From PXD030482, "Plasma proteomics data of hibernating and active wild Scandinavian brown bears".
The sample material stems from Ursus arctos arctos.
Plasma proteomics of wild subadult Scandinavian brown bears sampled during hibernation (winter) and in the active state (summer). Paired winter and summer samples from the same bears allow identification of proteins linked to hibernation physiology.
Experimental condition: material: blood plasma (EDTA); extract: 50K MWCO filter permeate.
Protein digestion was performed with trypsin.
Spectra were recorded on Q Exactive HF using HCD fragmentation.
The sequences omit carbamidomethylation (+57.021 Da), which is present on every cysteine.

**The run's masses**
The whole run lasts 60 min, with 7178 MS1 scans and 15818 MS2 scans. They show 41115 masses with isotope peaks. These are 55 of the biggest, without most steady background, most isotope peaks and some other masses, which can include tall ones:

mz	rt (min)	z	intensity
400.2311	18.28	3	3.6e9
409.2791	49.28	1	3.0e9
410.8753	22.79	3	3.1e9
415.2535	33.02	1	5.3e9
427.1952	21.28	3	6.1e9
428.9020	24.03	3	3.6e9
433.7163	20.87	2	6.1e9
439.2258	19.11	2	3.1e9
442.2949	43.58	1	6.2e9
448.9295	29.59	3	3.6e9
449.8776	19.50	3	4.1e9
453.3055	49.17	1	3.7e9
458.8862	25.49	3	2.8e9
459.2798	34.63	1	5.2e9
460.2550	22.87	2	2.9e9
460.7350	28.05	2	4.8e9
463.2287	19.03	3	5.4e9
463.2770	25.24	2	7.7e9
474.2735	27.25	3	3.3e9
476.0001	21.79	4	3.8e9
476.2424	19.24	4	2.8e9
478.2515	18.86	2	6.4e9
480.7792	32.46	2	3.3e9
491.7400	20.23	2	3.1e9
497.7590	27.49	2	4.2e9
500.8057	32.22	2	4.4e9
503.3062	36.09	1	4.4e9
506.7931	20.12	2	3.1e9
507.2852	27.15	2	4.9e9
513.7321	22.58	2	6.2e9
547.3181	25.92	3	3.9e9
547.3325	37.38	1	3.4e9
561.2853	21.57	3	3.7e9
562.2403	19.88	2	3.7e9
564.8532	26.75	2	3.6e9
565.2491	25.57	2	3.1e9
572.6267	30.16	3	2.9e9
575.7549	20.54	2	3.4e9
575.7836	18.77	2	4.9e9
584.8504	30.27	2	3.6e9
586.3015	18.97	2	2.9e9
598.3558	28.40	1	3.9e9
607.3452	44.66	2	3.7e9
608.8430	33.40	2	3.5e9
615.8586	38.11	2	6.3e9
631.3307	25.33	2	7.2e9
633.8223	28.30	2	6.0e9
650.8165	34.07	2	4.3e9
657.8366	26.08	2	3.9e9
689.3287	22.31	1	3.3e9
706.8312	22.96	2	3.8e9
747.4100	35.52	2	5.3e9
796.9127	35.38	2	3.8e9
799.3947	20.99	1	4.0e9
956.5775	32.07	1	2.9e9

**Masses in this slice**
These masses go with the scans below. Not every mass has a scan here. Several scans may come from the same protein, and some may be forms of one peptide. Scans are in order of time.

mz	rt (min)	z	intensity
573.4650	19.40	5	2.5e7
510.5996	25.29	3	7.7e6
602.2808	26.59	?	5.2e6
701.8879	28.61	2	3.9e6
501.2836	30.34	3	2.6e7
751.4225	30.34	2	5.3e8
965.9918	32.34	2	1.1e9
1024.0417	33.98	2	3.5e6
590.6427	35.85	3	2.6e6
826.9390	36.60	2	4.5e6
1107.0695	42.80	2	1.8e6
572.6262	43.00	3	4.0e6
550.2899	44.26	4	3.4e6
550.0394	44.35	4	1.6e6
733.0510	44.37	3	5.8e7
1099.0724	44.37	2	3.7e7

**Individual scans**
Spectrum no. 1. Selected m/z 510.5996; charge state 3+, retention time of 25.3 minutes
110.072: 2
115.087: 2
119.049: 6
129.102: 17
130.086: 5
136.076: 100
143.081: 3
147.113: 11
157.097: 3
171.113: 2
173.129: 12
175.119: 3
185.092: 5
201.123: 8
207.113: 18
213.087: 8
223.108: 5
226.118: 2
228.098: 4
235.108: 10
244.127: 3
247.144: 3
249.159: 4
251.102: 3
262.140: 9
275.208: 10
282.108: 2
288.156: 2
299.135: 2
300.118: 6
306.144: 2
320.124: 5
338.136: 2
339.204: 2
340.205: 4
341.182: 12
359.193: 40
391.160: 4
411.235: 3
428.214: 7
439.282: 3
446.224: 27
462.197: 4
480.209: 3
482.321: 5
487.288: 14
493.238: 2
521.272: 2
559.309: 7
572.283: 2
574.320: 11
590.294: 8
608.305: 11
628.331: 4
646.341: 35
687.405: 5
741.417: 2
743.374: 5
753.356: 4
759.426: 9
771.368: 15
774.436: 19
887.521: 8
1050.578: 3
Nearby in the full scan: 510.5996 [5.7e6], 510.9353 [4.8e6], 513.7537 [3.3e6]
Peak assignments: 115.087 -> int. AA-CO, 129.102 -> y1-H2O, 130.086 -> y1-NH3, 136.076 -> imm. Y, 143.081 -> int. AA, 147.113 -> y1, 157.097 -> int. SP-CO, 173.129 -> int. LS-CO, 185.092 -> int. SP, 201.123 -> int. LS, 207.113 -> int. YA-CO, 213.087 -> int. PD, 223.108 -> int. SY-CO, 235.108 -> int. YA, 244.127 -> y2-H2O, 251.102 -> int. SY, 262.140 -> y2, 282.108 -> int. SPD-H2O, 288.156 -> int. SLS, 300.118 -> int. SPD, 306.144 -> int. YAA, 320.124 -> int. SSY-H2O, 338.136 -> int. SSY, 341.182 -> y3-H2O, 359.193 -> y3, 428.214 -> y4-H2O, 446.224 -> y4, 521.272 -> b5, 559.309 -> y5, 590.294 -> b6-H2O, 608.305 -> b6, 628.331 -> y6-H2O, 646.341 -> y6, 741.417 -> y7-H2O, 743.374 -> a7, 753.356 -> b7-H2O, 759.426 -> y7, 771.368 -> b7
Possible identities:
1. KYAASSYLSLSPDK (0.99)
From: Ig-like domain-containing protein (A0A452QAK1, Ursus americanus)

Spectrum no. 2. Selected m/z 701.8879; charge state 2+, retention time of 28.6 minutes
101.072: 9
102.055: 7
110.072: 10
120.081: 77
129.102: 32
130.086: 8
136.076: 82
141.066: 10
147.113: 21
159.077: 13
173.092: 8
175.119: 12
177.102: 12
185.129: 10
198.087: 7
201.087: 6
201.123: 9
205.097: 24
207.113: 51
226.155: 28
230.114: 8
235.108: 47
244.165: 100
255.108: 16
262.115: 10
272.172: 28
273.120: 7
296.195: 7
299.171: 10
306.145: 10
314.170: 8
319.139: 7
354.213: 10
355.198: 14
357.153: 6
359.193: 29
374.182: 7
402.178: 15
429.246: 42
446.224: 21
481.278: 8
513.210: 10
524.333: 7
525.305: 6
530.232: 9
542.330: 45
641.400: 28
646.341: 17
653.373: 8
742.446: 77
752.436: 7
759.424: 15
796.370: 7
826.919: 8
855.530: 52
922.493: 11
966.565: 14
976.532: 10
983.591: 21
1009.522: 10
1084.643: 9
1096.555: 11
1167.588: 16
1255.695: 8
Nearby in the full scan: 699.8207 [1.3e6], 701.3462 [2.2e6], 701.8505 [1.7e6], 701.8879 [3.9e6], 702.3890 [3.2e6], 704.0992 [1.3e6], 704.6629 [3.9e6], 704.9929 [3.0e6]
Peak assignments: 101.072 -> imm. Q, 120.081 -> imm. F, 129.102 -> y1-H2O, 130.086 -> y1-NH3, 141.066 -> int. GT-H2O, 147.113 -> y1, 159.077 -> int. GT, 177.102 -> a2, 201.123 -> int. TV, 205.097 -> b2, 226.155 -> y2-H2O, 230.114 -> int. TQ, 244.165 -> y2, 273.120 -> int. GGGT, 299.171 -> int. LGQ, 319.139 -> b4, 354.213 -> y3-H2O, 355.198 -> y3-NH3, 402.178 -> b5-H2O, 429.246 -> y4, 525.305 -> y5-NH3, 530.232 -> b6-H2O, 542.330 -> y5, 641.400 -> y6, 742.446 -> y7, 855.530 -> y8, 966.565 -> y9-NH3, 983.591 -> y9, 1084.643 -> y10, 1255.695 -> y13
Possible identities:
1. FGGGTQLTVLGQPK (0.99)
From: Ig-like domain-containing protein (A0A452QAK1, Ursus americanus)

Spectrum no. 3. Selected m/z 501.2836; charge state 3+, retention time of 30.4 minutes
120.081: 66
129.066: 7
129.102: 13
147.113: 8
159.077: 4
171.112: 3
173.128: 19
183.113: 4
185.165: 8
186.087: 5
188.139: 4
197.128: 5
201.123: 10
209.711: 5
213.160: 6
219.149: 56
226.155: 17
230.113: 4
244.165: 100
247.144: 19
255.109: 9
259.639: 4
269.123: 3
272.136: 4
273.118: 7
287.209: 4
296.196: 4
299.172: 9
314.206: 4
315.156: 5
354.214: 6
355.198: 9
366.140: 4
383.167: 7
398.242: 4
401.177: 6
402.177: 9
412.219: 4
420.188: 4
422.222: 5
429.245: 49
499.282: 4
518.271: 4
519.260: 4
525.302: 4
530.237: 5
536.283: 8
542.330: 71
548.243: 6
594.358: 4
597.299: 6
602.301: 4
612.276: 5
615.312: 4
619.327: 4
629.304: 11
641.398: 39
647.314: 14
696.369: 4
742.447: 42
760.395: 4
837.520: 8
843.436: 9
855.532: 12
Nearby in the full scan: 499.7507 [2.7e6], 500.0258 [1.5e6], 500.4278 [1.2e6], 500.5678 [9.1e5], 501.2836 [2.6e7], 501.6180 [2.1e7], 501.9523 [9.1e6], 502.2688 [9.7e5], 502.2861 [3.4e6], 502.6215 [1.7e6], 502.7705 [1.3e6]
Relative to scan 2, the neutral mass is about 99.07 Da heavier. The peaks in common include that scan's y1, y2, y4, y5, y6, y7 and y8.
Peak assignments: 120.081 -> imm. F, 129.102 -> y1-H2O, 147.113 -> y1, 159.077 -> int. GT, 171.112 -> int. LG, 173.128 -> int. TV-CO, 183.113 -> int. TV-H2O, 185.165 -> int. VL-CO, 186.087 -> int. GQ, 201.123 -> int. TV, 213.160 -> int. VL, 219.149 -> a2, 226.155 -> y2-H2O, 230.113 -> int. TQ, 244.165 -> y2, 247.144 -> b2, 273.118 -> int. GGGT, 296.196 -> int. LTV-H2O, 299.172 -> int. LGQ, 314.206 -> int. LTV, 354.214 -> y3-H2O, 355.198 -> y3-NH3, 398.242 -> int. VLGQ, 412.219 -> y4-NH3, 429.245 -> y4, 519.260 -> b6, 525.302 -> y5-NH3, 542.330 -> y5, 629.304 -> b7-H2O, 641.398 -> y6, 647.314 -> b7, 742.447 -> y7, 760.395 -> b8, 837.520 -> y8-H2O, 843.436 -> b9-H2O, 855.532 -> y8
Possible identities:
1. VFGGGTQLTVLGQPK (0.99)
From: Ig-like domain-containing protein (A0A452QAK1, Ursus americanus)

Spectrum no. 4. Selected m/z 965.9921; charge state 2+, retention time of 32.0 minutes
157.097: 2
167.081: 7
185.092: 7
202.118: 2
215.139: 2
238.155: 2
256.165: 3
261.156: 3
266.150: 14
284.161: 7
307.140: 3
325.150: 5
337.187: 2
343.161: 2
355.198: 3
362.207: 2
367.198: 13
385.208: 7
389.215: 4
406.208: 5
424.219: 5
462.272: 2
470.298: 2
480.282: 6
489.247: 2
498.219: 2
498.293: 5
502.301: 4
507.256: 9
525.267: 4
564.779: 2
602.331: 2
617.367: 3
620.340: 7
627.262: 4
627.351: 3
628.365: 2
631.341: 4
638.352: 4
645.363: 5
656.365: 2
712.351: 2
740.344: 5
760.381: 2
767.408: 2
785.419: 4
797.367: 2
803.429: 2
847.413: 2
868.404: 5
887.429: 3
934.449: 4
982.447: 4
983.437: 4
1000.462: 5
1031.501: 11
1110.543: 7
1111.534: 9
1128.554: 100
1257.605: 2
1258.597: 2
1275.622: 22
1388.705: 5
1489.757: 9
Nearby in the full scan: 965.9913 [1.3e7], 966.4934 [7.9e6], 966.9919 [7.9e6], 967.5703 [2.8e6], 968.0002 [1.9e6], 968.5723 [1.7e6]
Peak assignments: 157.097 -> int. PS-CO, 167.081 -> int. PS-H2O, 185.092 -> int. PS, 215.139 -> int. TL, 261.156 -> y2, 266.150 -> int. PSV-H2O, 284.161 -> int. PSV, 325.150 -> b4-H2O, 343.161 -> b4, 355.198 -> int. APSV, 362.207 -> int. TLF, 385.208 -> int. PSVT, 389.215 -> y4, 424.219 -> b5-H2O, 498.219 -> int. PPSSE, 498.293 -> int. PSVTL, 502.301 -> y5, 525.267 -> b6-H2O, 564.779 -> y11²⁺, 627.262 -> int. PPSSEE, 628.365 -> a7, 631.341 -> y6, 638.352 -> b7-H2O, 645.363 -> int. PSVTLF, 656.365 -> b7, 760.381 -> y7, 785.419 -> b8-H2O, 803.429 -> b8, 847.413 -> y8, 934.449 -> y9, 1031.501 -> y10, 1110.543 -> y11-H2O, 1111.534 -> y11-NH3, 1128.554 -> y11, 1257.605 -> y12-H2O, 1258.597 -> y12-NH3, 1275.622 -> y12, 1388.705 -> y13, 1489.757 -> y14
Possible identities:
1. SAPSVTLFPPSSEELGANK (0.98)
From: a variant or close relative of Ig-like domain-containing protein (A0A452QAK1, Ursus americanus)

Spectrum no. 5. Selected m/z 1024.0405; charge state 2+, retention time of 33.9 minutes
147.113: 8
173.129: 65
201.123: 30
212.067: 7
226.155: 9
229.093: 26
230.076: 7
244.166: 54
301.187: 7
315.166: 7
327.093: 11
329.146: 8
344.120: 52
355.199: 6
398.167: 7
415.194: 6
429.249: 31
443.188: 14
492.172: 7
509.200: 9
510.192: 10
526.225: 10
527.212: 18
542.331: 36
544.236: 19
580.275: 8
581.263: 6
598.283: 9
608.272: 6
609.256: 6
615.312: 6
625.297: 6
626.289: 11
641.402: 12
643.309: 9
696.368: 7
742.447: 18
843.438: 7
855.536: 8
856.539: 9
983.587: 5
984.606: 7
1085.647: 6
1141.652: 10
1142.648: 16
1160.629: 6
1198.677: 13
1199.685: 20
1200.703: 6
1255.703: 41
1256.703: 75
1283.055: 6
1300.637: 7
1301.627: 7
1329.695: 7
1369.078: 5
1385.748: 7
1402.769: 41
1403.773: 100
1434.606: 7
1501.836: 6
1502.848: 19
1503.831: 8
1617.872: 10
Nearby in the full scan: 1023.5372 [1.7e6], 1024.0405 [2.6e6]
Against scan 3, this peptide measures about 545.24 Da heavier. Recurring here: scan 3's y1, y2, y4, y5, y6, y7 and y8.
Peak assignments: 147.113 -> y1, 226.155 -> y2-H2O, 244.166 -> y2, 315.166 -> b3, 355.199 -> y3-NH3, 429.249 -> y4, 542.331 -> y5, 641.402 -> y6, 742.447 -> y7, 855.536 -> y8, 983.587 -> y9, 1141.652 -> y11, 1198.677 -> y12, 1255.703 -> y13, 1385.748 -> y14-NH3, 1402.769 -> y14, 1501.836 -> y15
Possible identities:
1. VSQCAVFGGGTQLTVLGQPK (0.99)
From: Ig-like domain-containing protein (A0A452QAK1, Ursus americanus)

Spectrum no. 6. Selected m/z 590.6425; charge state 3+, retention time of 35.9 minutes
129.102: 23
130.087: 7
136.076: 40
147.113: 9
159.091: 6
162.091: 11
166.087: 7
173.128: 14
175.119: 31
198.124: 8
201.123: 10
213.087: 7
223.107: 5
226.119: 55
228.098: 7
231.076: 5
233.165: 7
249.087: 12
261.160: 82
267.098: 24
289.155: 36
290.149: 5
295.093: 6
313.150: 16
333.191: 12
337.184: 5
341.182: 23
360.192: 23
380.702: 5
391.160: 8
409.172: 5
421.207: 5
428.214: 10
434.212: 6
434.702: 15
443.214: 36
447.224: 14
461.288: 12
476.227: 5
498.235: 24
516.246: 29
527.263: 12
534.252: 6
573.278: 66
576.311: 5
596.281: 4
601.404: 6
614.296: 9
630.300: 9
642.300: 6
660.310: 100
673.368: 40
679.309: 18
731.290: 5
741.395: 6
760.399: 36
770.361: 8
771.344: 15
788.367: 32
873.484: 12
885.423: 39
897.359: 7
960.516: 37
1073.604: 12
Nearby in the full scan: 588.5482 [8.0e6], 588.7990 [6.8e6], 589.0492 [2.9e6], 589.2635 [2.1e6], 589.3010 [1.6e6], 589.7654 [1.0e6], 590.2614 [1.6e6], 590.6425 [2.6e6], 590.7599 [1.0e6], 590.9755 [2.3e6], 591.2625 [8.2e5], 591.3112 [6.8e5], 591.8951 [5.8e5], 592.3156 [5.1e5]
Peak assignments: 129.102 -> y1-H2O, 130.087 -> y1-NH3, 136.076 -> imm. Y, 147.113 -> y1, 159.091 -> imm. W, 162.091 -> a1, 173.128 -> int. LS-CO, 201.123 -> int. LS, 213.087 -> int. PD, 261.160 -> a2, 289.155 -> b2, 333.191 -> y2, 337.184 -> y5²⁺, 341.182 -> int. PDK, 360.192 -> b3, 380.702 -> y6²⁺, 409.172 -> int. ASSY, 428.214 -> int. SPDK, 447.224 -> b4, 461.288 -> y3, 516.246 -> b5-H2O, 527.263 -> int. PDKW, 534.252 -> b5, 576.311 -> y4, 673.368 -> y5, 679.309 -> b6-H2O, 760.399 -> y6, 873.484 -> y7, 960.516 -> y8, 1073.604 -> y9
Possible identities:
1. (+26.02)-YVASSYLSLSPDKWK (0.85)
2. other (0.15)
From: a variant or close relative of Ig-like domain-containing protein (A0A452QAK1, Ursus americanus)

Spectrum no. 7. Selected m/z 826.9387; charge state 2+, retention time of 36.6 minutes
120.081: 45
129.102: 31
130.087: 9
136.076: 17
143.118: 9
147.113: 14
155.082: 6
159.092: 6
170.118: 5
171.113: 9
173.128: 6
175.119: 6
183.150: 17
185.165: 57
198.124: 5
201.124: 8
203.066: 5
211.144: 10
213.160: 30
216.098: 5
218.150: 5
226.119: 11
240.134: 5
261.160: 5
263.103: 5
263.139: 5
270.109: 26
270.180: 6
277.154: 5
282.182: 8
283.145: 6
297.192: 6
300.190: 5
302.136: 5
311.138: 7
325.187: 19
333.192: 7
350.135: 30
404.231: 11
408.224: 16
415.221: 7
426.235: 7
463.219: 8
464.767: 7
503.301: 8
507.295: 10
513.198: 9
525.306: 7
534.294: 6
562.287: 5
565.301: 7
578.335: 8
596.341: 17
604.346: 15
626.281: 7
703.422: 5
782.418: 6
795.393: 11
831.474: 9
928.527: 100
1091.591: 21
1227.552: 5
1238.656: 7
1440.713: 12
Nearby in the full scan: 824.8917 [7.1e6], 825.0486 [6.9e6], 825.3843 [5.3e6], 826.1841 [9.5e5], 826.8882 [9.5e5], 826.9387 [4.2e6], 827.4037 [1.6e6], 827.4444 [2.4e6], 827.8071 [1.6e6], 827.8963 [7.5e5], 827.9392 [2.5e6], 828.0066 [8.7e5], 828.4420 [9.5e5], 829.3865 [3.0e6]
Peak assignments: 120.081 -> imm. F, 129.102 -> y1-H2O, 130.087 -> y1-NH3, 136.076 -> imm. Y, 143.118 -> int. AV-CO, 147.113 -> y1, 155.082 -> int. PG, 159.092 -> imm. W, 171.113 -> int. AV, 173.128 -> int. VT-CO, 185.165 -> a2, 201.124 -> int. VT, 203.066 -> int. SD, 213.160 -> b2, 226.119 -> int. PGA, 263.103 -> int. DF, 282.182 -> b3-H2O, 283.145 -> int. FY-CO, 300.190 -> b3, 302.136 -> int. VSD, 311.138 -> int. FY, 325.187 -> int. PGAV, 333.192 -> y2, 350.135 -> int. SDF, 404.231 -> y3, 415.221 -> b4, 426.235 -> int. PGAVT, 464.767 -> y9²⁺, 503.301 -> y4, 513.198 -> int. SDFY, 525.306 -> int. PGAVTV, 534.294 -> a5, 562.287 -> b5, 604.346 -> y5, 703.422 -> y6, 831.474 -> y8, 928.527 -> y9, 1091.591 -> y10, 1238.656 -> y11, 1440.713 -> y13
Possible identities:
1. LVSDFYPGAVTVAWK (0.99)
From: Ig-like domain-containing protein (A0A452QAK1, Ursus americanus)

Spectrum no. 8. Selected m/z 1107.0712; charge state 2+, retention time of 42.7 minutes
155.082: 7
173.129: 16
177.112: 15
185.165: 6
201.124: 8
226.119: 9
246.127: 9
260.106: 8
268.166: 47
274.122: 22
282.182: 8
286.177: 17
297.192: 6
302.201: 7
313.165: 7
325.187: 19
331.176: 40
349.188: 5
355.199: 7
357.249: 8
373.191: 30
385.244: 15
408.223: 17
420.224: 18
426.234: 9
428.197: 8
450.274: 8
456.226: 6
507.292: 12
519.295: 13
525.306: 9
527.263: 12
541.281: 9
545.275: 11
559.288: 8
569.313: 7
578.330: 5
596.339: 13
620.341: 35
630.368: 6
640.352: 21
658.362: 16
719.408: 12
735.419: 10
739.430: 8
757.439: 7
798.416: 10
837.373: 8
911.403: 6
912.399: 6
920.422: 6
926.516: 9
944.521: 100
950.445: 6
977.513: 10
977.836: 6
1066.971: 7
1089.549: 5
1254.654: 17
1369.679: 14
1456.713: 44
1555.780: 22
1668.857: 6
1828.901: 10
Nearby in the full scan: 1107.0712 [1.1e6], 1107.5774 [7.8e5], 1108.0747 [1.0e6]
Peak assignments: 155.082 -> b2-H2O, 173.129 -> int. VT-CO, 201.124 -> int. VT, 226.119 -> int. PGA, 246.127 -> int. CL-CO, 260.106 -> int. VC, 268.166 -> b3-H2O, 274.122 -> int. CL, 286.177 -> b3, 325.187 -> int. PGAV, 331.176 -> y2-H2O, 349.188 -> y2, 357.249 -> a4, 373.191 -> int. LVC, 385.244 -> b4, 420.224 -> y3, 426.234 -> int. PGAVT, 519.295 -> y4, 525.306 -> int. PGAVTV, 527.263 -> b5-H2O, 545.275 -> b5, 620.341 -> y5, 630.368 -> a6, 640.352 -> b6-H2O, 658.362 -> b6, 719.408 -> y6, 926.516 -> y9-H2O, 944.521 -> y9, 1254.654 -> y11, 1369.679 -> y12, 1456.713 -> y13, 1555.780 -> y14, 1668.857 -> y15, 1828.901 -> y16
Possible identities:
1. ATLVCLVSDFYPGAVTVAW(+15.99)K (0.75)
2. other (0.25)
From: Ig-like domain-containing protein (A0A452QAK1, Ursus americanus), if the peptide is right

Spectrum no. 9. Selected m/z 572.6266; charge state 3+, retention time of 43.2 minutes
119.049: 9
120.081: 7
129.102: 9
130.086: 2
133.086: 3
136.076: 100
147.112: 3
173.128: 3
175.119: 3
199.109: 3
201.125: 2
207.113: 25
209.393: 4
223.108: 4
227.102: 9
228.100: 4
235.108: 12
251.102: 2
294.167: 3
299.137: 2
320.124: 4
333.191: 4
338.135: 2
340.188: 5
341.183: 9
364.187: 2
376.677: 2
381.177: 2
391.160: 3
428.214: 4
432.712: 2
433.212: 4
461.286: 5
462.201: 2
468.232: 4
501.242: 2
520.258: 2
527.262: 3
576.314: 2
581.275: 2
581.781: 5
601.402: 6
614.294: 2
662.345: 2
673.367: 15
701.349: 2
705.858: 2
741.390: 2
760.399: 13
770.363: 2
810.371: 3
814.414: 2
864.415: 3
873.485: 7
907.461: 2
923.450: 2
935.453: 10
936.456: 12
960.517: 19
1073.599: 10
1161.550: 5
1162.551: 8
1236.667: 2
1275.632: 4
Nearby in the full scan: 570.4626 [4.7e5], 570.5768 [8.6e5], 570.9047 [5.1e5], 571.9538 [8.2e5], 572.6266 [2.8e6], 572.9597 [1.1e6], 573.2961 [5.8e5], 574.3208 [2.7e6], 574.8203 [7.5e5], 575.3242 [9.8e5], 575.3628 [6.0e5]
Peak assignments: 129.102 -> y1-H2O, 130.086 -> y1-NH3, 136.076 -> imm. Y, 147.112 -> y1, 173.128 -> int. LS-CO, 201.125 -> int. LS, 207.113 -> a2, 223.108 -> int. SY-CO, 235.108 -> b2, 251.102 -> int. SY, 320.124 -> int. SSY-H2O, 333.191 -> y2, 338.135 -> int. SSY, 341.183 -> int. PDK, 364.187 -> int. SYL, 428.214 -> int. SPDK, 461.286 -> y3, 462.201 -> b5-H2O, 527.262 -> int. PDKW, 576.314 -> y4, 662.345 -> y11²⁺, 673.367 -> y5, 705.858 -> y12²⁺, 741.390 -> y13²⁺, 760.399 -> y6, 873.485 -> y7, 960.517 -> y8, 1073.599 -> y9, 1236.667 -> y10
Possible identities:
1. YAASSYLSLSPDKWK (0.99)
From: Ig-like domain-containing protein (A0A452QAK1, Ursus americanus)

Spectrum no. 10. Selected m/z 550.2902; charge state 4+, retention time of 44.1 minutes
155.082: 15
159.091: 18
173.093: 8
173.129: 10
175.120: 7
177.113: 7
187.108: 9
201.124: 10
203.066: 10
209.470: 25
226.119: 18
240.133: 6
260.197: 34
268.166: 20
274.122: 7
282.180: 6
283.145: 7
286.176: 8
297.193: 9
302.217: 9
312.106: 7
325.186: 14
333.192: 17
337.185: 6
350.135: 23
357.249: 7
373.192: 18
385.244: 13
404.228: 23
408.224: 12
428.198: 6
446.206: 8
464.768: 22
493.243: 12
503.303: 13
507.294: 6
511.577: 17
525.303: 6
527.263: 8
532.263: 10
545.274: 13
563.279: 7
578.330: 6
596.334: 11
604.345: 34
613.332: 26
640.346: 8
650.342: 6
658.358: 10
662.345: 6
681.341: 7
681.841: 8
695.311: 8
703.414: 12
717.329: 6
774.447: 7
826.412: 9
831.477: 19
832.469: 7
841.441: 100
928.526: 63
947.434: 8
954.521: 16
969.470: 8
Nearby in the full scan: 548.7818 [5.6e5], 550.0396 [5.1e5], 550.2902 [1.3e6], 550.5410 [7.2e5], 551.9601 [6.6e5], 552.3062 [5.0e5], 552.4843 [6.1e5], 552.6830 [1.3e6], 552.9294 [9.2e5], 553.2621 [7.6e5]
Peak assignments: 155.082 -> b2-H2O, 159.091 -> imm. W, 173.093 -> b2, 226.119 -> int. PGA, 268.166 -> b3-H2O, 286.176 -> b3, 325.186 -> int. PGAV, 333.192 -> y2, 350.135 -> int. SDF, 357.249 -> a4, 373.192 -> int. LVC, 385.244 -> b4, 404.228 -> y3, 464.768 -> y9²⁺, 525.303 -> int. PGAVTV, 527.263 -> b5-H2O, 545.274 -> b5, 604.345 -> y5, 640.346 -> b6-H2O, 658.358 -> b6, 703.414 -> y6, 774.447 -> y7, 831.477 -> y8, 928.526 -> y9
Possible identities:
1. ATLVCLVSDFYPGAVTVAWK picked at isotope +1 (0.99)
From: Ig-like domain-containing protein (A0A452QAK1, Ursus americanus)

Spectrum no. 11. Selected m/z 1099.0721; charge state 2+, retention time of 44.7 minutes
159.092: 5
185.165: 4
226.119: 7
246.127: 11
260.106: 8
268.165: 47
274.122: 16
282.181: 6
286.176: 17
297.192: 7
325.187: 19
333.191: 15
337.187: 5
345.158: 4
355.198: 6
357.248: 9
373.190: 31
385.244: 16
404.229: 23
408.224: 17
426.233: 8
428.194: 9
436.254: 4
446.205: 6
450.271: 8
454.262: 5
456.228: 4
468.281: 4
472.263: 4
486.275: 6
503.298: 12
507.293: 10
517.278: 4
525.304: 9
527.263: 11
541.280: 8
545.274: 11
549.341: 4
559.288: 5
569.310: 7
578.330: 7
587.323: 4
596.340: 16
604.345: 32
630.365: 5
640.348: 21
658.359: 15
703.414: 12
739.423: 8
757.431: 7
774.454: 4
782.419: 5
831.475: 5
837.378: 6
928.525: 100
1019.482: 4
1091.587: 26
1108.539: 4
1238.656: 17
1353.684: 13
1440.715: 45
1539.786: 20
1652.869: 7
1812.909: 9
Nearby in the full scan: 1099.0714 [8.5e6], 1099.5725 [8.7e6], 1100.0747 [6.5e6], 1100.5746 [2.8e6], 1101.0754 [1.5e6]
Compared with scan 7, the neutral mass is about 544.27 Da heavier. The peaks in common include that scan's y4, y5, y6, y8, y9, y10, y11 and y13. Moved by the same mass: scan 7's b2 to 757.431 (b7 here).
Peak assignments: 159.092 -> imm. W, 226.119 -> int. PGA, 246.127 -> int. CL-CO, 260.106 -> int. VC, 268.165 -> b3-H2O, 274.122 -> int. CL, 286.176 -> b3, 325.187 -> int. PGAV, 333.191 -> y2, 357.248 -> a4, 373.190 -> int. LVC, 385.244 -> b4, 404.229 -> y3, 426.233 -> int. PGAVT, 486.275 -> y4-NH3, 503.298 -> y4, 517.278 -> a5, 525.304 -> int. PGAVTV, 527.263 -> b5-H2O, 545.274 -> b5, 587.323 -> y5-NH3, 604.345 -> y5, 630.365 -> a6, 640.348 -> b6-H2O, 658.359 -> b6, 703.414 -> y6, 739.423 -> b7-H2O, 757.431 -> b7, 774.454 -> y7, 831.475 -> y8, 928.525 -> y9, 1091.587 -> y10, 1238.656 -> y11, 1353.684 -> y12, 1440.715 -> y13, 1539.786 -> y14, 1652.869 -> y15, 1812.909 -> y16
Possible identities:
1. ATLVCLVSDFYPGAVTVAWK (0.99)
From: Ig-like domain-containing protein (A0A452QAK1, Ursus americanus)

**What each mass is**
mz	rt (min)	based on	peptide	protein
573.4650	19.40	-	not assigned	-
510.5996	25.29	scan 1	KYAASSYLSLSPDK	Ig-like domain-containing protein (A0A452QAK1)
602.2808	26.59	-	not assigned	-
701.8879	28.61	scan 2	FGGGTQLTVLGQPK	Ig-like domain-containing protein (A0A452QAK1)
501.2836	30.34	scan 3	VFGGGTQLTVLGQPK	Ig-like domain-containing protein (A0A452QAK1)
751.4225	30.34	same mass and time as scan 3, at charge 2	VFGGGTQLTVLGQPK	Ig-like domain-containing protein (A0A452QAK1)
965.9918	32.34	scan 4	SAPSVTLFPPSSEELGANK	a variant or close relative of Ig-like domain-containing protein (A0A452QAK1)
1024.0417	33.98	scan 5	VSQCAVFGGGTQLTVLGQPK	Ig-like domain-containing protein (A0A452QAK1)
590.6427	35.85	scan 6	(+26.02)-YVASSYLSLSPDKWK	a variant or close relative of Ig-like domain-containing protein (A0A452QAK1)
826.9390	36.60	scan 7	LVSDFYPGAVTVAWK	Ig-like domain-containing protein (A0A452QAK1)
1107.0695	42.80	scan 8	ATLVCLVSDFYPGAVTVAW(+15.99)K (uncertain)	Ig-like domain-containing protein (A0A452QAK1), if the peptide is right
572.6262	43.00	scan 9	YAASSYLSLSPDKWK	Ig-like domain-containing protein (A0A452QAK1)
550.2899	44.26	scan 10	ATLVCLVSDFYPGAVTVAWK picked at isotope +1	Ig-like domain-containing protein (A0A452QAK1)
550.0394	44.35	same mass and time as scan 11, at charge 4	ATLVCLVSDFYPGAVTVAWK	Ig-like domain-containing protein (A0A452QAK1)
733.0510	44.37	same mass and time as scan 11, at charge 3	ATLVCLVSDFYPGAVTVAWK	Ig-like domain-containing protein (A0A452QAK1)
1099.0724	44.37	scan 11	ATLVCLVSDFYPGAVTVAWK	Ig-like domain-containing protein (A0A452QAK1)

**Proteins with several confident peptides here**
- Scans 1, 2, 3, 4, 5, 6, 7, 9, 10 and 11: 9 peptides of Ig-like domain-containing protein (A0A452QAK1, Ursus americanus) or of its close relatives. Scan 8 may belong here too.